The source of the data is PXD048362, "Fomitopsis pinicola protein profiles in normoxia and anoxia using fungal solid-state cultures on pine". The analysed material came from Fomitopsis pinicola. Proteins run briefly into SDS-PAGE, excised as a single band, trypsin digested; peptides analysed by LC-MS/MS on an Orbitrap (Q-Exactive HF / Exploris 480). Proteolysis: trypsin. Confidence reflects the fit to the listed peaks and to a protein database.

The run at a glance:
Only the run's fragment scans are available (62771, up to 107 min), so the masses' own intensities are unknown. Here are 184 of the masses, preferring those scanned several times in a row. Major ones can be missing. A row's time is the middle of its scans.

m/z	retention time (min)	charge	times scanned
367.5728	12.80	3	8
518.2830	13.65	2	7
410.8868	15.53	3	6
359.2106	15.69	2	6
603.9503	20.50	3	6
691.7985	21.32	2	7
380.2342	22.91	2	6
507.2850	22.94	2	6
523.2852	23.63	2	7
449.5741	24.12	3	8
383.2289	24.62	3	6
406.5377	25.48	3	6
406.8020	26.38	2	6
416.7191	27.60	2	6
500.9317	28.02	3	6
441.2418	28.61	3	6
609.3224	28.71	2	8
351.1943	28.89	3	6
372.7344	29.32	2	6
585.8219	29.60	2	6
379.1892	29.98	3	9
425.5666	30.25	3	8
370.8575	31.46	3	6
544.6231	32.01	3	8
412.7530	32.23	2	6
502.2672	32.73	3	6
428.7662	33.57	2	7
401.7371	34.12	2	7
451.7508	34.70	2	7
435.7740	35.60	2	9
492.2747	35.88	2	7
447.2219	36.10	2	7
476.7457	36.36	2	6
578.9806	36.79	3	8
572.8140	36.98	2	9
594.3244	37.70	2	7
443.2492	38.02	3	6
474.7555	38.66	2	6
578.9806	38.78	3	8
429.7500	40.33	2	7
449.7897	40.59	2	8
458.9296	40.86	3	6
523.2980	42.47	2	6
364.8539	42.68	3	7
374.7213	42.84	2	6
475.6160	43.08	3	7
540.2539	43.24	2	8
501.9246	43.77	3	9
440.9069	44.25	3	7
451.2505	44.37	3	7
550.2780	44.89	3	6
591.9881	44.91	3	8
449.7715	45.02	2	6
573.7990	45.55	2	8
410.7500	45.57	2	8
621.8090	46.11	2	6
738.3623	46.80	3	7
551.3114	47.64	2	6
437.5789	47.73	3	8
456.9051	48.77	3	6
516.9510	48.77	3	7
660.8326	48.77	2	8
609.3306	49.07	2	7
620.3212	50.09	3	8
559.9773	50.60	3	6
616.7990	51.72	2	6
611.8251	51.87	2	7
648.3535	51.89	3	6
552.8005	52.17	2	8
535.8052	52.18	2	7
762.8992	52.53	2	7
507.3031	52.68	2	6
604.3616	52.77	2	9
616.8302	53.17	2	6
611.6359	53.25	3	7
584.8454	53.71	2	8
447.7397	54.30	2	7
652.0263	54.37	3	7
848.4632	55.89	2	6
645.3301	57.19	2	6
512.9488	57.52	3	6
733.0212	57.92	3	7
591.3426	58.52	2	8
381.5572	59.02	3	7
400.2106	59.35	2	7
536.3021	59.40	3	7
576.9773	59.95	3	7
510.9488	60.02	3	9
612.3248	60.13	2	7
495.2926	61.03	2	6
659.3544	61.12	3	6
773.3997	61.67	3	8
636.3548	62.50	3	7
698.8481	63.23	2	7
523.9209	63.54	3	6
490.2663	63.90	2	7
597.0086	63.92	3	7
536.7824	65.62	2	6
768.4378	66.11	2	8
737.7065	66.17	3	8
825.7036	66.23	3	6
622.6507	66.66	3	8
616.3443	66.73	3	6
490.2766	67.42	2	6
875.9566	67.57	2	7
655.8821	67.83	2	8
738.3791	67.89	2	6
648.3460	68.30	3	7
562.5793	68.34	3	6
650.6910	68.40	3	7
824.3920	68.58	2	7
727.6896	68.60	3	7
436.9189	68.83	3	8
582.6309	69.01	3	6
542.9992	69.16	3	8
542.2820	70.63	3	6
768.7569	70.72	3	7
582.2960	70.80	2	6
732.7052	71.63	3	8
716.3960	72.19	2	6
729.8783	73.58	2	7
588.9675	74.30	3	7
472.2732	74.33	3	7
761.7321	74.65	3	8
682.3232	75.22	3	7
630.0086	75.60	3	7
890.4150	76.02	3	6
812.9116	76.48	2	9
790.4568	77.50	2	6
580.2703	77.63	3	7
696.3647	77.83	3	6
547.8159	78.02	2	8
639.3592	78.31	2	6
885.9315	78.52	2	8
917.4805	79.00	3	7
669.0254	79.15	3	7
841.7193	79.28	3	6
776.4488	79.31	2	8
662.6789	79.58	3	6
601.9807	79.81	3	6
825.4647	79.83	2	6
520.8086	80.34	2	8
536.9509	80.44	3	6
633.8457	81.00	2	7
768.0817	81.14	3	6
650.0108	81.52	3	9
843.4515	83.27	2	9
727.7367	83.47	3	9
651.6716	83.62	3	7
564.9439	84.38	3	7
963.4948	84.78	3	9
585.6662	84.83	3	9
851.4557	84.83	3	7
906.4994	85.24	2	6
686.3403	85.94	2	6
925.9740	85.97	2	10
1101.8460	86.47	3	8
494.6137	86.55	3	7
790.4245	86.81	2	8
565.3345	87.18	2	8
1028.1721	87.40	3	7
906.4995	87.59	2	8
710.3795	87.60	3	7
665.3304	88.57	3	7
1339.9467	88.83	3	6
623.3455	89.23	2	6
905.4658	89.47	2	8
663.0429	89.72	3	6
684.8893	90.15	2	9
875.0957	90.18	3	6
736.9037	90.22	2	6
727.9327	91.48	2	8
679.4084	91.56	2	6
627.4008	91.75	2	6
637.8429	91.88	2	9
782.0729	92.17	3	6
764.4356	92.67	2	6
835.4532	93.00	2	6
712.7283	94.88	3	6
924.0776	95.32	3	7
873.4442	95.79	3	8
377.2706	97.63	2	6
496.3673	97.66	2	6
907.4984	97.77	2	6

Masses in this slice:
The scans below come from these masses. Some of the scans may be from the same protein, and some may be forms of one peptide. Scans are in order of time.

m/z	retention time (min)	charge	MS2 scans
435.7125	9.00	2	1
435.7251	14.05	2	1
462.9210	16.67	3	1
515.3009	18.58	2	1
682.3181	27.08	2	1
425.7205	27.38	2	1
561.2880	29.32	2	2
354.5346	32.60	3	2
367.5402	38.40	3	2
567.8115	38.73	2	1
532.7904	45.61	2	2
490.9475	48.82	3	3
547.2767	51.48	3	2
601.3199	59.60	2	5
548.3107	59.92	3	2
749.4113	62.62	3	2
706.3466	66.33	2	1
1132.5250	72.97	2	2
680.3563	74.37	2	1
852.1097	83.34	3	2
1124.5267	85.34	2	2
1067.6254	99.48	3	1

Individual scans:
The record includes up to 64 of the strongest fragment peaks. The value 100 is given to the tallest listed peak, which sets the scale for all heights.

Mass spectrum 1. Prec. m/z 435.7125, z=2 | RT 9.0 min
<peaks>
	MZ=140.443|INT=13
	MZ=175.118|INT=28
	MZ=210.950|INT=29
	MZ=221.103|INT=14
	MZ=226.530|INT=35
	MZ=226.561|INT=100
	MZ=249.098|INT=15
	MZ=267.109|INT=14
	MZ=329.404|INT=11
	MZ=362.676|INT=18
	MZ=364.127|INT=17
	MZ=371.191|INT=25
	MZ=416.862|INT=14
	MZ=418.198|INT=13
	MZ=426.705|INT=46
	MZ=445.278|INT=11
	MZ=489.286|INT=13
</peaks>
Candidate sequences: {"EHDASRR": "75%"}
From: Uncharacterized protein (FOMPIDRAFT_1026069, S8DQ39, Fomitopsis schrenkii), if the peptide is right
Fragment ions: y1 at 175.118 | b2-H2O at 249.098 | b2 at 267.109 | y6-NH3^2 at 362.676 | b3-H2O at 364.127 | y6^2 at 371.191 | precursor-H2O^2 at 426.705 | y4 at 489.286

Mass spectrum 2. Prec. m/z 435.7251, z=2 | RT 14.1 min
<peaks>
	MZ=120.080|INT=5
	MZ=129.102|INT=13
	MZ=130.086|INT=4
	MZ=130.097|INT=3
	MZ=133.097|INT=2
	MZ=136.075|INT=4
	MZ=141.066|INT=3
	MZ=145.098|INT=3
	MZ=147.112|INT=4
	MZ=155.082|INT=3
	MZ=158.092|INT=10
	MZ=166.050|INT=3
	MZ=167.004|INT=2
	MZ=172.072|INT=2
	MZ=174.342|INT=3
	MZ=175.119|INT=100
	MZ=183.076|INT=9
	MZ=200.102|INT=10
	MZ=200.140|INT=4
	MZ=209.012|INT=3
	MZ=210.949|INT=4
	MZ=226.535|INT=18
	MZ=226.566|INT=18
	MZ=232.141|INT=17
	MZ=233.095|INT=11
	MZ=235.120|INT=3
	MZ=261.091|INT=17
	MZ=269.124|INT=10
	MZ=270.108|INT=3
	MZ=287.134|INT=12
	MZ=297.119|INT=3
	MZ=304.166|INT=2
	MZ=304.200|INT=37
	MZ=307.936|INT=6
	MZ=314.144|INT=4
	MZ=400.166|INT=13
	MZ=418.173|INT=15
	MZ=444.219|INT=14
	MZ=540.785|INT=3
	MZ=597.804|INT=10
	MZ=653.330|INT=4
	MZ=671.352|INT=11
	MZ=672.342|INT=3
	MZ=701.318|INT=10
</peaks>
Candidate sequences: {"AQNIPDGR": "95%"}
From: Nucleoporin Nup133/Nup155-like C-terminal domain-containing protein (FOMPIDRAFT_1061291, S8E019, Fomitopsis schrenkii)
Fragment ions: y1-NH3 at 158.092 | y1 at 175.119 | b2-NH3 at 183.076 | b2 at 200.102 | y2 at 232.141 | PDG internal at 270.108 | b3-NH3 at 297.119 | b3 at 314.144 | y4 at 444.219 | y6-H2O at 653.330 | y6 at 671.352

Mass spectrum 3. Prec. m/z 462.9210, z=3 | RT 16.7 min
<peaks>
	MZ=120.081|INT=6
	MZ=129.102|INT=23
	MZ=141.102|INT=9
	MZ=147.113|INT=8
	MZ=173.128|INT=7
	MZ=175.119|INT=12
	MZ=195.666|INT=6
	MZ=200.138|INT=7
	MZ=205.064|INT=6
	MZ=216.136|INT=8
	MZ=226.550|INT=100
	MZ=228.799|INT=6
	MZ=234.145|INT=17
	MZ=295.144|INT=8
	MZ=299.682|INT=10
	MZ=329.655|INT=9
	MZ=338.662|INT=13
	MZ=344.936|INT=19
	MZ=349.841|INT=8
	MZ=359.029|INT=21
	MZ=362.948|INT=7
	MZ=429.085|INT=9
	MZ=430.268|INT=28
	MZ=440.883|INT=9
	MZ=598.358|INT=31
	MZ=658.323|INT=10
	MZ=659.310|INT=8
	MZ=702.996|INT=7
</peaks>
Candidate sequences: {"NLHSHSIPAPVSK": "99%"}
From: Dolichyl-phosphate-mannose--protein mannosyltransferase (FOMPIDRAFT_71065, S8DQ55, Fomitopsis schrenkii)
Fragment ions: y1-H2O at 129.102 | y1 at 147.113 | a2 at 200.138 | y2-H2O at 216.136 | y2 at 234.145 | b5^2 at 295.144 | y6^2 at 299.682 | b6-H2O^2 at 329.655 | b6^2 at 338.662 | y4 at 430.268 | y6 at 598.358

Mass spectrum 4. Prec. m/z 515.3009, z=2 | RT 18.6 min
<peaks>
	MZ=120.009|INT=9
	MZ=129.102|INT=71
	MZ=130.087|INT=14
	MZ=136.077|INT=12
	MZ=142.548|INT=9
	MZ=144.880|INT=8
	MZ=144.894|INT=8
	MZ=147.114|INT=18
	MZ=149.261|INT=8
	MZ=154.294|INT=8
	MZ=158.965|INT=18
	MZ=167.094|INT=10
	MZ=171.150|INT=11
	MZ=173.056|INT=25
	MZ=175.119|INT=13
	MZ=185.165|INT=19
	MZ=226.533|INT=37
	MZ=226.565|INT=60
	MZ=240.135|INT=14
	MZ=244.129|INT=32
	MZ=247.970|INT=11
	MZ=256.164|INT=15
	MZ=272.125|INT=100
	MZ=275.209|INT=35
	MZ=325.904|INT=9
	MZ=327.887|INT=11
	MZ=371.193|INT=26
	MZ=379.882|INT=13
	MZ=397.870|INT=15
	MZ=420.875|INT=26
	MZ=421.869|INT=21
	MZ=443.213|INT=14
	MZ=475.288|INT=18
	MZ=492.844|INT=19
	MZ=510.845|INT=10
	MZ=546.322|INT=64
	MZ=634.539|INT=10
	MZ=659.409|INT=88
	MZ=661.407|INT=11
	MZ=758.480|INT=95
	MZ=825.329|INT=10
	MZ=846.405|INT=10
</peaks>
Candidate sequences: {"DGVVLAAEKK": "99%"}
From: Proteasome subunit alpha type (FOMPIDRAFT_1021822, S8EHG6, Fomitopsis schrenkii)
Fragment ions: y1-H2O at 129.102 | y1-NH3 at 130.087 | y1 at 147.114 | b2 at 173.056 | a3 at 244.129 | GVV internal at 256.164 | b3 at 272.125 | y2 at 275.209 | b4 at 371.193 | y4 at 475.288 | y5 at 546.322 | y6 at 659.409 | y7 at 758.480

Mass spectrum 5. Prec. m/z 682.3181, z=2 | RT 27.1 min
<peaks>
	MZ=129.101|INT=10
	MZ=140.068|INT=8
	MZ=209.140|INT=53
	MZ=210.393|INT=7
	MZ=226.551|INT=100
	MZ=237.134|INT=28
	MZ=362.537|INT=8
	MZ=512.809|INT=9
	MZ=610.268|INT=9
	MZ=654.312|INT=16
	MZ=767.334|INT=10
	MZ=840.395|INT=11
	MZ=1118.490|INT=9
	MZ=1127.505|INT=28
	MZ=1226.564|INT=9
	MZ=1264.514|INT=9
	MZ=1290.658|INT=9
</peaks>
Candidate sequences: {"HVDTAWGYGTEK": "90%"}
From: NADP-dependent oxidoreductase domain-containing protein (FOMPIDRAFT_86917, S8EHC8, Fomitopsis schrenkii)
Fragment ions: y1-H2O at 129.101 | a2 at 209.140 | b2 at 237.134 | y6 at 654.312 | b7 at 767.334 | y7 at 840.395 | y10 at 1127.505 | y11 at 1226.564

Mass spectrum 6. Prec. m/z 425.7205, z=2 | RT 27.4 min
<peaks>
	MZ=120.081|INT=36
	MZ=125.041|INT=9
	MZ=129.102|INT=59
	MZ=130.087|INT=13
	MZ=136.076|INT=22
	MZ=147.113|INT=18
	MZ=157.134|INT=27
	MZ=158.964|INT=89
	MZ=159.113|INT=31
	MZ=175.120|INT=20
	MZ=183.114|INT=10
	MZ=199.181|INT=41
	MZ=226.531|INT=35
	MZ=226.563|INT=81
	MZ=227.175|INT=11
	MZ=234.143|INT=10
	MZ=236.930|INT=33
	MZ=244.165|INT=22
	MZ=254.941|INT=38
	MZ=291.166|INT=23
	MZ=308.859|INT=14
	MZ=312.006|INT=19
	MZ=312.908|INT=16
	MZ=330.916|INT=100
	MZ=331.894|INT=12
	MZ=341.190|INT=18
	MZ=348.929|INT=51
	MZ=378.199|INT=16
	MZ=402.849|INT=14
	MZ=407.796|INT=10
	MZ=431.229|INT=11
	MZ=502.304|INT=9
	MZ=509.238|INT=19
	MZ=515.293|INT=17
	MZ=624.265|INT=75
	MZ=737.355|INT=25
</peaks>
Candidate sequences: {"LLDMSGSK": "99%"}
From: Proteasome subunit alpha type (FOMPIDRAFT_1021822, S8EHG6, Fomitopsis schrenkii)
Fragment ions: y1-H2O at 129.102 | y1-NH3 at 130.087 | y1 at 147.113 | a2 at 199.181 | b2 at 227.175 | y2 at 234.143 | y3 at 291.166 | y4 at 378.199 | y5 at 509.238 | y6 at 624.265 | y7 at 737.355

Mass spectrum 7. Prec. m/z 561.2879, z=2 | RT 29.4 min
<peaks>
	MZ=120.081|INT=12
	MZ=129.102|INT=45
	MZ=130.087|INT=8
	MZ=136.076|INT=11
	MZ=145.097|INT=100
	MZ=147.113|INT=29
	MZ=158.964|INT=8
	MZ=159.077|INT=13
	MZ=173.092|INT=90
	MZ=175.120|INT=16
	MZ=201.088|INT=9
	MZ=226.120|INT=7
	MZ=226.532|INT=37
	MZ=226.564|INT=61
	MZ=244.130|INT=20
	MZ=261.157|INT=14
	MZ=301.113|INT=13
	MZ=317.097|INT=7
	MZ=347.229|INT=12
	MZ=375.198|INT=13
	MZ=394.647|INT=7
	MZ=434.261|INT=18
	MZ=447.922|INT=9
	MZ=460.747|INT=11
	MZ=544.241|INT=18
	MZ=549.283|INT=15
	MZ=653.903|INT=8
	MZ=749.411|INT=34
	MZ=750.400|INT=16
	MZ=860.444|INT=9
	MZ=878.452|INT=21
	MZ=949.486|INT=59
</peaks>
Candidate sequences: {"TAAESLDSSLK": "99%"}
From: NADP-dependent oxidoreductase domain-containing protein (FOMPIDRAFT_86917, S8EHC8, Fomitopsis schrenkii)
Fragment ions: y1-H2O at 129.102 | y1-NH3 at 130.087 | a2 at 145.097 | y1 at 147.113 | b2 at 173.092 | AE internal at 201.088 | b3-H2O at 226.120 | b3 at 244.130 | y3 at 347.229 | y4 at 434.261 | y5 at 549.283 | y7 at 749.411 | y8-H2O at 860.444 | y8 at 878.452 | y9 at 949.486

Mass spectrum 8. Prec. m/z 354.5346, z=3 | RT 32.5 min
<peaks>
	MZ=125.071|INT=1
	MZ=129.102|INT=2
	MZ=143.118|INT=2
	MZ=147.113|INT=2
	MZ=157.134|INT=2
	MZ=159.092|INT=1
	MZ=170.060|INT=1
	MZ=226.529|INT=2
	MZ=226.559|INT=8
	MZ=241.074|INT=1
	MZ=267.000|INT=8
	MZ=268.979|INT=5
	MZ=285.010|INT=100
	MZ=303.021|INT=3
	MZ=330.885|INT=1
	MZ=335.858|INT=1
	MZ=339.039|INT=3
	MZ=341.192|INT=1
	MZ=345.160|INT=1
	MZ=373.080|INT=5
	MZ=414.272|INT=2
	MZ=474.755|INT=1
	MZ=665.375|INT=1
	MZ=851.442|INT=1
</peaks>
Candidate sequences: {"LPWNHPGLK": "90%"}
From: NADP-dependent oxidoreductase domain-containing protein (FOMPIDRAFT_86917, S8EHC8, Fomitopsis schrenkii)
Fragment ions: y1-H2O at 129.102 | y1 at 147.113 | imm. W at 159.092 | y4 at 414.272 | y8^2 at 474.755 | y6 at 665.375 | y7 at 851.442

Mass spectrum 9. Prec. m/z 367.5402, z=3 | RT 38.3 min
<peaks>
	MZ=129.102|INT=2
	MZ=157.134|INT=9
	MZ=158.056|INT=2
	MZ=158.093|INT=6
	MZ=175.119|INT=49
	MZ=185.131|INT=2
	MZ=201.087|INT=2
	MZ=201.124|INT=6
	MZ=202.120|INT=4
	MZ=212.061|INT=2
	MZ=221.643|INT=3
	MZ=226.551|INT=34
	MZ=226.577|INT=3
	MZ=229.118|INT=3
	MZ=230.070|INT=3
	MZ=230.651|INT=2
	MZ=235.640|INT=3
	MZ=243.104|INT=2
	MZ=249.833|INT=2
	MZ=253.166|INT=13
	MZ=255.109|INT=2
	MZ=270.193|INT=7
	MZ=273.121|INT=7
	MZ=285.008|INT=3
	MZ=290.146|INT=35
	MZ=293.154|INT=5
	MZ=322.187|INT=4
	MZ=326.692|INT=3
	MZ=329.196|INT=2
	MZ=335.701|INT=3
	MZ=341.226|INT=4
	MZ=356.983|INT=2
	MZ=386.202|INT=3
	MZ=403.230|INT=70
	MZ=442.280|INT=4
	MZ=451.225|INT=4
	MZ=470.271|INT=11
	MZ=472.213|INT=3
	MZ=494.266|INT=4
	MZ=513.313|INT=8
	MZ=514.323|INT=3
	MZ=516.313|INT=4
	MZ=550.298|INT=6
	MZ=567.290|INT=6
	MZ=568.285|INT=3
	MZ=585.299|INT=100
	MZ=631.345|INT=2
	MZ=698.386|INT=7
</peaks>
Candidate sequences: {"IRAEDILDR": "99%"}
From: Uncharacterized protein (FOMPIDRAFT_1026069, S8DQ39, Fomitopsis schrenkii)
Fragment ions: y1-NH3 at 158.093 | y1 at 175.119 | AE internal at 201.087 | DI-CO internal at 201.124 | y3^2 at 202.120 | DI internal at 229.118 | b4^2 at 235.640 | b2-NH3 at 253.166 | b2 at 270.193 | y2-NH3 at 273.121 | y2 at 290.146 | b5^2 at 293.154 | b3 at 341.226 | y3-NH3 at 386.202 | y3 at 403.230 | a4 at 442.280 | b4 at 470.271 | RAED internal at 472.213 | y8^2 at 494.266 | y4 at 516.313 | b5-H2O at 567.290 | b5 at 585.299 | y5 at 631.345 | b6 at 698.386

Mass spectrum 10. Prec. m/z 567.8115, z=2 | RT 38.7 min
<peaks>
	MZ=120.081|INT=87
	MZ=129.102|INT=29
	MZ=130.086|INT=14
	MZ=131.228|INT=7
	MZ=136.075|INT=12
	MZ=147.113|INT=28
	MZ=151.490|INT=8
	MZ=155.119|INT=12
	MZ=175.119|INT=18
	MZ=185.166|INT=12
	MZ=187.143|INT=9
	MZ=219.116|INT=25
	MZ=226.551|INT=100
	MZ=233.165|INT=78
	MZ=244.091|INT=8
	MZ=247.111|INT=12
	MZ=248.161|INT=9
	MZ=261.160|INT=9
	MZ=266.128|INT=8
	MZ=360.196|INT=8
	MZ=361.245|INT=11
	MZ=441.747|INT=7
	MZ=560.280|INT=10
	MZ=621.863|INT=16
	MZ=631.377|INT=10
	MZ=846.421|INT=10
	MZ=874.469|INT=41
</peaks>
Candidate sequences: {"FINENGVLTK": "99%"}
From: Nucleoporin Nup133/Nup155-like C-terminal domain-containing protein (FOMPIDRAFT_1061291, S8E019, Fomitopsis schrenkii)
Fragment ions: imm. F at 120.081 | y1-H2O at 129.102 | y1-NH3 at 130.086 | y1 at 147.113 | a2 at 233.165 | y2 at 248.161 | b2 at 261.160 | y3 at 361.245 | y6 at 631.377 | y8 at 874.469

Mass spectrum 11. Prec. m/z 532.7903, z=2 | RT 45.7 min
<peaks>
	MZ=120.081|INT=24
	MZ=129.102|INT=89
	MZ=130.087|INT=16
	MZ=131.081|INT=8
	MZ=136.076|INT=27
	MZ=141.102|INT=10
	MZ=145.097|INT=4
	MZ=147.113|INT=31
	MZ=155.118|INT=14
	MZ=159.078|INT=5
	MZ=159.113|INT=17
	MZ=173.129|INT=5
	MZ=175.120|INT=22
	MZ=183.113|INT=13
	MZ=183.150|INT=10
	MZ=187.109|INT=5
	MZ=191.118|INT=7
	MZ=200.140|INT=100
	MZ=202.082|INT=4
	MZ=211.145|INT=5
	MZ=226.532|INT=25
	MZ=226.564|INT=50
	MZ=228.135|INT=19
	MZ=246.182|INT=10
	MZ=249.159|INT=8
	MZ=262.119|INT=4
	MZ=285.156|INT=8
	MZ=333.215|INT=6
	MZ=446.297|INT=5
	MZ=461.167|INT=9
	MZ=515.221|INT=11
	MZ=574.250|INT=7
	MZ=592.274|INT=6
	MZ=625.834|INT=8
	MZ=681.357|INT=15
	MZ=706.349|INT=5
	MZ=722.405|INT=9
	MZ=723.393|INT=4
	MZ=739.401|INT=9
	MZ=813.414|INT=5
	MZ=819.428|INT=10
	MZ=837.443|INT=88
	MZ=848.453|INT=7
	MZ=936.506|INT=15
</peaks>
Candidate sequences: {"NIGVSNFSVK": "99%"}
From: NADP-dependent oxidoreductase domain-containing protein (FOMPIDRAFT_86917, S8EHC8, Fomitopsis schrenkii)
Fragment ions: imm. F at 120.081 | y1-H2O at 129.102 | y1-NH3 at 130.087 | y1 at 147.113 | VS-CO internal at 159.113 | VS internal at 187.109 | a2 at 200.140 | SN internal at 202.082 | b2 at 228.135 | y2 at 246.182 | NF internal at 262.119 | b3 at 285.156 | y3 at 333.215 | y6 at 681.357 | y8-H2O at 819.428 | y8 at 837.443

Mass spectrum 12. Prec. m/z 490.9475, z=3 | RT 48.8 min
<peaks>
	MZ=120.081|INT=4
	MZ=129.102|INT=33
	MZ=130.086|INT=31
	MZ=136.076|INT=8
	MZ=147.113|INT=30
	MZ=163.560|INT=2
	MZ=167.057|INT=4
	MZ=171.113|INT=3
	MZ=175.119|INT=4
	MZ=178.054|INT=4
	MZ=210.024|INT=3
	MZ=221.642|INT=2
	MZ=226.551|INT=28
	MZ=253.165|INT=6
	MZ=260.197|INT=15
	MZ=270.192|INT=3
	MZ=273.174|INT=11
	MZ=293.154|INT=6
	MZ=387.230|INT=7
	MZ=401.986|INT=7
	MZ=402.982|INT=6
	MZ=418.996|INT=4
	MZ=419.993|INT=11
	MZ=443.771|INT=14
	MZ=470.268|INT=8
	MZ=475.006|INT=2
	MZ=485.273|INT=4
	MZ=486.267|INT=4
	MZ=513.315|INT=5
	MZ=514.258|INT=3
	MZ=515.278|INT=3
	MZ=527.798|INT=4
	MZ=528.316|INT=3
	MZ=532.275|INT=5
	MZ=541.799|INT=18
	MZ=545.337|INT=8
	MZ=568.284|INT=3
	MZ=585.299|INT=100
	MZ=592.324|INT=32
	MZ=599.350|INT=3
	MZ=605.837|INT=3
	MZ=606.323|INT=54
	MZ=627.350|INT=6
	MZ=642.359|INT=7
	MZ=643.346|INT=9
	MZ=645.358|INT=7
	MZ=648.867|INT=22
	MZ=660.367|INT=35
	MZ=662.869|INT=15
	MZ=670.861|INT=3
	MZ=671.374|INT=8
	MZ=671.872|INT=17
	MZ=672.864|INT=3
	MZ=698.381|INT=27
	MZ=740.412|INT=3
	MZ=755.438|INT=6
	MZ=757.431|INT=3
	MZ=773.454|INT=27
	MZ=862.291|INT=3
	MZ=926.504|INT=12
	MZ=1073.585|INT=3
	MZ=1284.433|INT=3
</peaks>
Compared with scan 9, the neutral mass is about 370.22 Da heavier. The peaks in common include scan 9's b2, b4, b5, b5^2 and b6. Shifted by that mass, divided by the ion's charge: that scan's y1 to 545.337 (y4 here), y2 to 660.367 (y5 here), y3 to 773.454 (y6 here), y3^2 to 387.230 (y6^2 here).
Candidate sequences: {"IRAEDILDRELK": "99%"}
From: Uncharacterized protein (FOMPIDRAFT_1026069, S8DQ39, Fomitopsis schrenkii)
Fragment ions: y1-H2O at 129.102 | y1-NH3 at 130.086 | y1 at 147.113 | b2-NH3 at 253.165 | y2 at 260.197 | b2 at 270.192 | y4^2 at 273.174 | b5^2 at 293.154 | y6^2 at 387.230 | y7^2 at 443.771 | b4 at 470.268 | precursor-NH3^3 at 485.273 | y4-NH3 at 528.316 | b9^2 at 541.799 | y4 at 545.337 | b5 at 585.299 | y10-H2O^2 at 592.324 | b10^2 at 606.323 | y5-H2O at 642.359 | y5-NH3 at 643.346 | y5 at 660.367 | b11^2 at 662.869 | y11-NH3^2 at 670.861 | b6 at 698.381 | y6-H2O at 755.438 | y6 at 773.454 | b8 at 926.504

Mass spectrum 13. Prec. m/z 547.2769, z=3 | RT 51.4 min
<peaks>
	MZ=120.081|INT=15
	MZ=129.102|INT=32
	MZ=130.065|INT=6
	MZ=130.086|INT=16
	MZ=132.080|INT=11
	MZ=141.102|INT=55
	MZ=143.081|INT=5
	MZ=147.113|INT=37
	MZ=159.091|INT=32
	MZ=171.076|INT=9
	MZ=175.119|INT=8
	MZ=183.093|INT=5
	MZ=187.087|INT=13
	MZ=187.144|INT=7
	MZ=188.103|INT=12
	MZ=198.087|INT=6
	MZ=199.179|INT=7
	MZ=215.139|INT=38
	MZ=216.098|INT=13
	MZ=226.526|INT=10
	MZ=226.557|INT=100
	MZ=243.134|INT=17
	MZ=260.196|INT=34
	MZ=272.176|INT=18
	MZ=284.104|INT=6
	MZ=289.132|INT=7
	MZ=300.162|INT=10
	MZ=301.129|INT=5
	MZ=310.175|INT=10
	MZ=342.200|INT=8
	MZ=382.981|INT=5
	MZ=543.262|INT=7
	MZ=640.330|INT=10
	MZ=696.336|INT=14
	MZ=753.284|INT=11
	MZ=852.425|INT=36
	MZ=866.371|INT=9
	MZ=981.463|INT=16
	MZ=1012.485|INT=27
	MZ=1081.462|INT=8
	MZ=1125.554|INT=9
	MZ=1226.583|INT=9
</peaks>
Candidate sequences: no confident match

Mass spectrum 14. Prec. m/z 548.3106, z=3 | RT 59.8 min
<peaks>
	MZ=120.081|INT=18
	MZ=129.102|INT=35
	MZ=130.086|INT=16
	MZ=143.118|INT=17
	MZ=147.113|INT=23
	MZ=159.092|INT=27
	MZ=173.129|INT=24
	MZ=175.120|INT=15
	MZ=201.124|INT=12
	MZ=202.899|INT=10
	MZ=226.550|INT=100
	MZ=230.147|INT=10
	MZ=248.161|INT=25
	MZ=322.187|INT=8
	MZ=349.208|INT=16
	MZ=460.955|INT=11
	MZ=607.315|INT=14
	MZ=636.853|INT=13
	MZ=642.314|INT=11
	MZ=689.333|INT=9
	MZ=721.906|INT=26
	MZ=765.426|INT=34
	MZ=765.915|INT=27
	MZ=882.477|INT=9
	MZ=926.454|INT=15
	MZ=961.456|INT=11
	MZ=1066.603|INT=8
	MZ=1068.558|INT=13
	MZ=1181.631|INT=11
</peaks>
Candidate sequences: {"LSGIPREEIWITTK": "99%"}
From: NADP-dependent oxidoreductase domain-containing protein (FOMPIDRAFT_86917, S8EHC8, Fomitopsis schrenkii)
Fragment ions: y1-H2O at 129.102 | y1-NH3 at 130.086 | y1 at 147.113 | imm. W at 159.092 | a2 at 173.129 | b2 at 201.124 | a3 at 230.147 | y2 at 248.161 | y3 at 349.208 | y10^2 at 636.853 | y12^2 at 721.906 | y13^2 at 765.426 | b8 at 882.477 | b10 at 1181.631

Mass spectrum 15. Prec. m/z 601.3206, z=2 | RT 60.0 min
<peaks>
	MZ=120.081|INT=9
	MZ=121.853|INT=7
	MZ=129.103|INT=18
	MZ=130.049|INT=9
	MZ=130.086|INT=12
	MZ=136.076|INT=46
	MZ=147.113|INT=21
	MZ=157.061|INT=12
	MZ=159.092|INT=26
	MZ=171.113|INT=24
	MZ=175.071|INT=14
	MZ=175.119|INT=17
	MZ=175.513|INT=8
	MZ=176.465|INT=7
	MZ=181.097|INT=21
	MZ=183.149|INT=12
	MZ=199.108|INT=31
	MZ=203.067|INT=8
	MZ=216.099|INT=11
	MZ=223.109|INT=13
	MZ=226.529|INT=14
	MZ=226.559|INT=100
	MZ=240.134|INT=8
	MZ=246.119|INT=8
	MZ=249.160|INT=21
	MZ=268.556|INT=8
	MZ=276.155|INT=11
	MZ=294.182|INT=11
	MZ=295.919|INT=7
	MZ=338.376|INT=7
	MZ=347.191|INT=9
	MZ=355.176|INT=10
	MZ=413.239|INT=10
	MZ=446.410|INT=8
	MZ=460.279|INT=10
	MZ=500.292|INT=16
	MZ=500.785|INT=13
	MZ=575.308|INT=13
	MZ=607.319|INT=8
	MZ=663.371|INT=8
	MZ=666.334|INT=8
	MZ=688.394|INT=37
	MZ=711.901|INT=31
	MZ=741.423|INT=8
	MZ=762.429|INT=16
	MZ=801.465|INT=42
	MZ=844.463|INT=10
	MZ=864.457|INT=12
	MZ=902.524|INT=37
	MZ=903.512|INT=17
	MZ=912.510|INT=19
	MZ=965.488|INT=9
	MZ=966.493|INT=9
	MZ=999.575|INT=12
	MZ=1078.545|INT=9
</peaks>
Candidate sequences: {"SDPTIIDLAEK": "99%"}
From: NADP-dependent oxidoreductase domain-containing protein (FOMPIDRAFT_86917, S8EHC8, Fomitopsis schrenkii)
Fragment ions: y1-H2O at 129.103 | y1-NH3 at 130.086 | y1 at 147.113 | a2 at 175.071 | b2 at 203.067 | y2 at 276.155 | y3 at 347.191 | IDLA internal at 413.239 | y4 at 460.279 | y9^2 at 500.292 | y5 at 575.308 | y6 at 688.394 | y7 at 801.465 | y8 at 902.524 | y9 at 999.575

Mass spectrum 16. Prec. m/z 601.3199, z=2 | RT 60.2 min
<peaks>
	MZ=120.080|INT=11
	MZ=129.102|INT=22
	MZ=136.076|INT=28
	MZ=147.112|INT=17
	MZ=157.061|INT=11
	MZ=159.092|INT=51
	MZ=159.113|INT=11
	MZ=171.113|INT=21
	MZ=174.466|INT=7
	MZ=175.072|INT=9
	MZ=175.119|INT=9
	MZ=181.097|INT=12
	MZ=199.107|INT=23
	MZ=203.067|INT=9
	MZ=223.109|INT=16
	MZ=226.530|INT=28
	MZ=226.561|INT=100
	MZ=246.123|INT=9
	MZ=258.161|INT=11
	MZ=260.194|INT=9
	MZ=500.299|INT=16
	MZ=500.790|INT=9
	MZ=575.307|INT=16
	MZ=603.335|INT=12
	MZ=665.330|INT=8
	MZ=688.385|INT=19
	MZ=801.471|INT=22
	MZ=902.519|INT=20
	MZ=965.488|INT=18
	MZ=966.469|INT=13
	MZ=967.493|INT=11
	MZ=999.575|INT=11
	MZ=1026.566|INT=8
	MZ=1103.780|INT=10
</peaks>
The same precursor as scan 15 and at about the same time. The peaks in common include that scan's b2, y1, y5, y6, y7, y8, y9 and y9^2.
Candidate sequences: {"SDPTIIDLAEK": "99%"}
From: NADP-dependent oxidoreductase domain-containing protein (FOMPIDRAFT_86917, S8EHC8, Fomitopsis schrenkii)
Fragment ions: y1-H2O at 129.102 | y1 at 147.112 | a2 at 175.072 | b2 at 203.067 | y9^2 at 500.299 | y5 at 575.307 | y6 at 688.385 | y7 at 801.471 | y8 at 902.519 | y9 at 999.575

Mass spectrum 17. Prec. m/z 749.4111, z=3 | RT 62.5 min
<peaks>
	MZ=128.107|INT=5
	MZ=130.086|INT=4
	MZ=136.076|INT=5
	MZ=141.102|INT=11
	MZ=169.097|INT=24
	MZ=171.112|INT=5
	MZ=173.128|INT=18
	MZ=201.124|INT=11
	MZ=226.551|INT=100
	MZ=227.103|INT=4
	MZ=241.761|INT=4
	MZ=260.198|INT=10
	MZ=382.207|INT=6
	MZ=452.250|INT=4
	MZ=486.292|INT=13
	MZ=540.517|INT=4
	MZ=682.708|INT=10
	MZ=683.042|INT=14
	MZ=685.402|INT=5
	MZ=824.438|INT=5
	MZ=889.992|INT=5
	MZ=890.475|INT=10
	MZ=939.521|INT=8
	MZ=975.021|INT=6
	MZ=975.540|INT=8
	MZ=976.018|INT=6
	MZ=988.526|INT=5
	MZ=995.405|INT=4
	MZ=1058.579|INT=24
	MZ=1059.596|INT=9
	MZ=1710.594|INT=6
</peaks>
Candidate sequences: {"VTPAVNQVELHPYLAQPELK": "90%"}
From: NADP-dependent oxidoreductase domain-containing protein (FOMPIDRAFT_86917, S8EHC8, Fomitopsis schrenkii)
Fragment ions: y1-NH3 at 130.086 | imm. Y at 136.076 | a2 at 173.128 | b2 at 201.124 | y2 at 260.198 | PAVN internal at 382.207 | y4 at 486.292 | y18^3 at 682.708 | y18^3 M+1 at 683.042 | y14-NH3^2 at 824.438 | y15^2 at 889.992 | y16^2 at 939.521 | y17^2 at 975.021 | y9 at 1058.579

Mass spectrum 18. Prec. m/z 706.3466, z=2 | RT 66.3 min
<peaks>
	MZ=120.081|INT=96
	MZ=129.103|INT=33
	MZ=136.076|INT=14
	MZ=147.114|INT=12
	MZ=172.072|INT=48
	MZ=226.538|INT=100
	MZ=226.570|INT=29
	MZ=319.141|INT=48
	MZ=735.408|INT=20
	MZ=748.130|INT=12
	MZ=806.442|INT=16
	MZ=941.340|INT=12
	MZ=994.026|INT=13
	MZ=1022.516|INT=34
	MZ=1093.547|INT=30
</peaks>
Candidate sequences: {"NGFASEAFQLAEK": "99%"}
From: Nucleoporin Nup133/Nup155-like C-terminal domain-containing protein (FOMPIDRAFT_1061291, S8E019, Fomitopsis schrenkii)
Fragment ions: imm. F at 120.081 | y1-H2O at 129.103 | y1 at 147.114 | b2 at 172.072 | b3 at 319.141 | y6 at 735.408 | y7 at 806.442 | y9 at 1022.516 | y10 at 1093.547

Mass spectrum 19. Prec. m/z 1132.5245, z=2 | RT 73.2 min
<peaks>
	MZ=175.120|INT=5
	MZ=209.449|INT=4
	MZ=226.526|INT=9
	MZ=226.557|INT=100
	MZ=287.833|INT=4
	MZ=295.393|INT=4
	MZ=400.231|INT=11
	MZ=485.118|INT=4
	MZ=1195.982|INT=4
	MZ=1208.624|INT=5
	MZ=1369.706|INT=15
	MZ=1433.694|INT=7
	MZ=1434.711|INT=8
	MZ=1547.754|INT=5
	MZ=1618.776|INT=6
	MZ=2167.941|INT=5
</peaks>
Candidate sequences: {"GTEAGTEANPQGFWGM[Oxidation]LTPQR": "90%"}
From: Uncharacterized protein (FOMPIDRAFT_1026069, S8DQ39, Fomitopsis schrenkii)
Fragment ions: y1 at 175.120 | y3 at 400.231 | y12-CH4SO at 1369.706 | y12 at 1433.694 | y13 at 1547.754 | y14 at 1618.776

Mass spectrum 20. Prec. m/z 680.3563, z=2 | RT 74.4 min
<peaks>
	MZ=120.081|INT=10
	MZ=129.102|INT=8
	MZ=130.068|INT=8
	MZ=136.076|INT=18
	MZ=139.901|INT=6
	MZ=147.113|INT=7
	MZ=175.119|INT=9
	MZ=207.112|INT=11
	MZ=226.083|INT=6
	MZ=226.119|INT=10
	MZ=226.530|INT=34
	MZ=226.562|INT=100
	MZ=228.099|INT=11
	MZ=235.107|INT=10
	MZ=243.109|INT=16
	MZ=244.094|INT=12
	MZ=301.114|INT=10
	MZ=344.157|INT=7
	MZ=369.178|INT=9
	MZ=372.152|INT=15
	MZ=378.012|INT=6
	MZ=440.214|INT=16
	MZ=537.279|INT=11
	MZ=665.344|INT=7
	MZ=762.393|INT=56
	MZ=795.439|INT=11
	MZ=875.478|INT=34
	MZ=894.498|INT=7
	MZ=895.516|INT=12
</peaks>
Candidate sequences: {"AGNEILPQWGFK": "99%"}
From: Dolichyl-phosphate-mannose--protein mannosyltransferase (FOMPIDRAFT_71065, S8DQ55, Fomitopsis schrenkii)
Fragment ions: imm. F at 120.081 | y1-H2O at 129.102 | y1 at 147.113 | b3-NH3 at 226.083 | b3 at 243.109 | GNE internal at 301.114 | a4 at 344.157 | b4 at 372.152 | y4 at 537.279 | y5 at 665.344 | y6 at 762.393 | y7 at 875.478

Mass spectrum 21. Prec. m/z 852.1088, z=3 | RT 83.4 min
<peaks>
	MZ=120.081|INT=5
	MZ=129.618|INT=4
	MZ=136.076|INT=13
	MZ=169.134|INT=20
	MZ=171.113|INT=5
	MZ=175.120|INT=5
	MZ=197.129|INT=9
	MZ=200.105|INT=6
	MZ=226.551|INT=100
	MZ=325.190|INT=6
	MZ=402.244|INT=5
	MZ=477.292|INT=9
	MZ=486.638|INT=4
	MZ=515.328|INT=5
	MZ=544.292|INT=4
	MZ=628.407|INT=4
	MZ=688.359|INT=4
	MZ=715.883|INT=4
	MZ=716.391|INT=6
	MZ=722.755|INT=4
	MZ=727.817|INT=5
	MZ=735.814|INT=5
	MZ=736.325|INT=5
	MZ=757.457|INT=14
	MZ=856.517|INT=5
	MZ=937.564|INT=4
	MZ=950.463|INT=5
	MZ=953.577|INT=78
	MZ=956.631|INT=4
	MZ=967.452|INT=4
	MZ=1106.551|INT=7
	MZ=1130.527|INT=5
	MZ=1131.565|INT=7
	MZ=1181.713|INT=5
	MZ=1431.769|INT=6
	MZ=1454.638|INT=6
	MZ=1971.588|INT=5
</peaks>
Candidate sequences: {"QAAQGHLFNYNEDIPVELLVQR": "90%"}
From: Proteasome subunit alpha type (FOMPIDRAFT_1021822, S8EHG6, Fomitopsis schrenkii)
Fragment ions: imm. F at 120.081 | imm. Y at 136.076 | PV-CO internal at 169.134 | y1 at 175.120 | PV internal at 197.129 | b2 at 200.105 | y3 at 402.244 | y8^2 at 477.292 | y4 at 515.328 | y5 at 628.407 | b7-H2O at 688.359 | b13-H2O^2 at 735.814 | b13-NH3^2 at 736.325 | y6 at 757.457 | y7 at 856.517 | b9-NH3 at 950.463 | y8 at 953.577 | b10 at 1130.527

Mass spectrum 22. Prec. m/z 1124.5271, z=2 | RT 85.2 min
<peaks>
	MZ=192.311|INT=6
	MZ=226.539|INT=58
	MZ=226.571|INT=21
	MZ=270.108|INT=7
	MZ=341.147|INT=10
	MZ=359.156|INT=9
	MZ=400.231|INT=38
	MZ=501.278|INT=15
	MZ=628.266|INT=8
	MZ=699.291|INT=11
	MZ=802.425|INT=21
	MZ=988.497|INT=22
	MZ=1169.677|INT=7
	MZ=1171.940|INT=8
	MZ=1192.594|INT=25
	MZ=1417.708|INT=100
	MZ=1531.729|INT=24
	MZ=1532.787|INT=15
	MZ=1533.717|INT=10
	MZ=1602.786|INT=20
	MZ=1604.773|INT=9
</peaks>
Against scan 19, the neutral mass is about 15.99 Da lighter. Shared peaks include that scan's y3. Moved by the same mass: that scan's y12 to 1417.708, y14 to 1602.786.
Candidate sequences: {"GTEAGTEANPQGFWGMLTPQR": "90%"}
From: Uncharacterized protein (FOMPIDRAFT_1026069, S8DQ39, Fomitopsis schrenkii)
Fragment ions: b3-H2O at 270.108 | b4-H2O at 341.147 | b4 at 359.156 | y3 at 400.231 | y4 at 501.278 | b8-H2O at 699.291 | y7 at 802.425 | y8 at 988.497 | y10 at 1192.594 | y12 at 1417.708 | y14 at 1602.786

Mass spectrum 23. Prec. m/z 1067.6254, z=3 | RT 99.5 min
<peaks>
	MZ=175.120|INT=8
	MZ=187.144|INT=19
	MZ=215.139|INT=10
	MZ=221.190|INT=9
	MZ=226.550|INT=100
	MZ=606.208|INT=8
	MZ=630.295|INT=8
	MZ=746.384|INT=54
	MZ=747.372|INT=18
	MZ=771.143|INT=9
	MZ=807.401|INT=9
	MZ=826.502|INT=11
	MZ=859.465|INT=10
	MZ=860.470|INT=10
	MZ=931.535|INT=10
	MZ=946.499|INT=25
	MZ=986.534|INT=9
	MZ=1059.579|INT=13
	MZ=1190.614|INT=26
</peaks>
Candidate sequences: {"TISSTTLLLVLSLVLAVLAVMLSLPSSQTAR picked at isotope +3": "60%"}
From: Uncharacterized protein (FOMPIDRAFT_1026069, S8DQ39, Fomitopsis schrenkii), if the peptide is right
Fragment ions: y1 at 175.120 | a2 at 187.144 | b2 at 215.139 | y7 at 746.384 | y8 at 859.465 | y8 M+1 at 860.470 | y9 at 946.499 | y10 at 1059.579 | y11 at 1190.614

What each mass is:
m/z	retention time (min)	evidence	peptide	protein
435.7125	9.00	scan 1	EHDASRR (uncertain)	Uncharacterized protein (S8DQ39), if the peptide is right
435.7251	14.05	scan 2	AQNIPDGR	Nucleoporin Nup133/Nup155-like C-terminal domain-containing protein (S8E019)
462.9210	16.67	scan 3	NLHSHSIPAPVSK	Dolichyl-phosphate-mannose--protein mannosyltransferase (S8DQ55)
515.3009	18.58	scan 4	DGVVLAAEKK	Proteasome subunit alpha type (S8EHG6)
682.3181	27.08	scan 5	HVDTAWGYGTEK	NADP-dependent oxidoreductase domain-containing protein (S8EHC8)
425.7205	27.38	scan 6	LLDMSGSK	Proteasome subunit alpha type (S8EHG6)
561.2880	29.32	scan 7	TAAESLDSSLK	NADP-dependent oxidoreductase domain-containing protein (S8EHC8)
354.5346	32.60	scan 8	LPWNHPGLK	NADP-dependent oxidoreductase domain-containing protein (S8EHC8)
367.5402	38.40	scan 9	IRAEDILDR	Uncharacterized protein (S8DQ39)
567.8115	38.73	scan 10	FINENGVLTK	Nucleoporin Nup133/Nup155-like C-terminal domain-containing protein (S8E019)
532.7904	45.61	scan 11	NIGVSNFSVK	NADP-dependent oxidoreductase domain-containing protein (S8EHC8)
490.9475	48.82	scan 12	IRAEDILDRELK	Uncharacterized protein (S8DQ39)
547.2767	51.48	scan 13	unknown	-
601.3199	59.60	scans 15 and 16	SDPTIIDLAEK	NADP-dependent oxidoreductase domain-containing protein (S8EHC8)
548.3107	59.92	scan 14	LSGIPREEIWITTK	NADP-dependent oxidoreductase domain-containing protein (S8EHC8)
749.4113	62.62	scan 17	VTPAVNQVELHPYLAQPELK	NADP-dependent oxidoreductase domain-containing protein (S8EHC8)
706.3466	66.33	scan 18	NGFASEAFQLAEK	Nucleoporin Nup133/Nup155-like C-terminal domain-containing protein (S8E019)
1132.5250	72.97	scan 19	GTEAGTEANPQGFWGM[Oxidation]LTPQR	Uncharacterized protein (S8DQ39)
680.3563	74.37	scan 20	AGNEILPQWGFK	Dolichyl-phosphate-mannose--protein mannosyltransferase (S8DQ55)
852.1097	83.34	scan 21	QAAQGHLFNYNEDIPVELLVQR	Proteasome subunit alpha type (S8EHG6)
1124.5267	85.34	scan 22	GTEAGTEANPQGFWGMLTPQR	Uncharacterized protein (S8DQ39)
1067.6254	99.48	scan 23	TISSTTLLLVLSLVLAVLAVMLSLPSSQTAR picked at isotope +3 (uncertain)	Uncharacterized protein (S8DQ39), if the peptide is right

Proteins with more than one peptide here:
- Scans 2, 10 and 18: 3 peptides of Nucleoporin Nup133/Nup155-like C-terminal domain-containing protein (FOMPIDRAFT_1061291, S8E019, Fomitopsis schrenkii). These scans cover residues 582-591, 818-830 and 1067-1074 of its 1197 residues.
- Scans 3 and 20: 2 peptides of Dolichyl-phosphate-mannose--protein mannosyltransferase (FOMPIDRAFT_71065, S8DQ55, Fomitopsis schrenkii). These scans cover residues 488-500 and 559-570 of its 816 residues.
- Scans 4, 6 and 21: 3 peptides of Proteasome subunit alpha type (FOMPIDRAFT_1021822, S8EHG6, Fomitopsis schrenkii). These scans cover residues 41-50, 55-62 and 100-121 of its 262 residues.
- Scans 5, 7, 8, 11, 14, 15, 16 and 17: 7 peptides of NADP-dependent oxidoreductase domain-containing protein (FOMPIDRAFT_86917, S8EHC8, Fomitopsis schrenkii). These scans cover residues 47-58, 66-99, 157-166, 177-196 and 219-229 of its 305 residues.
- Scans 9, 12, 19 and 22: 3 peptides of Uncharacterized protein (FOMPIDRAFT_1026069, S8DQ39, Fomitopsis schrenkii). These scans cover residues 59-79 and 159-170 of its 353 residues. Scans 1 and 23 may belong here too.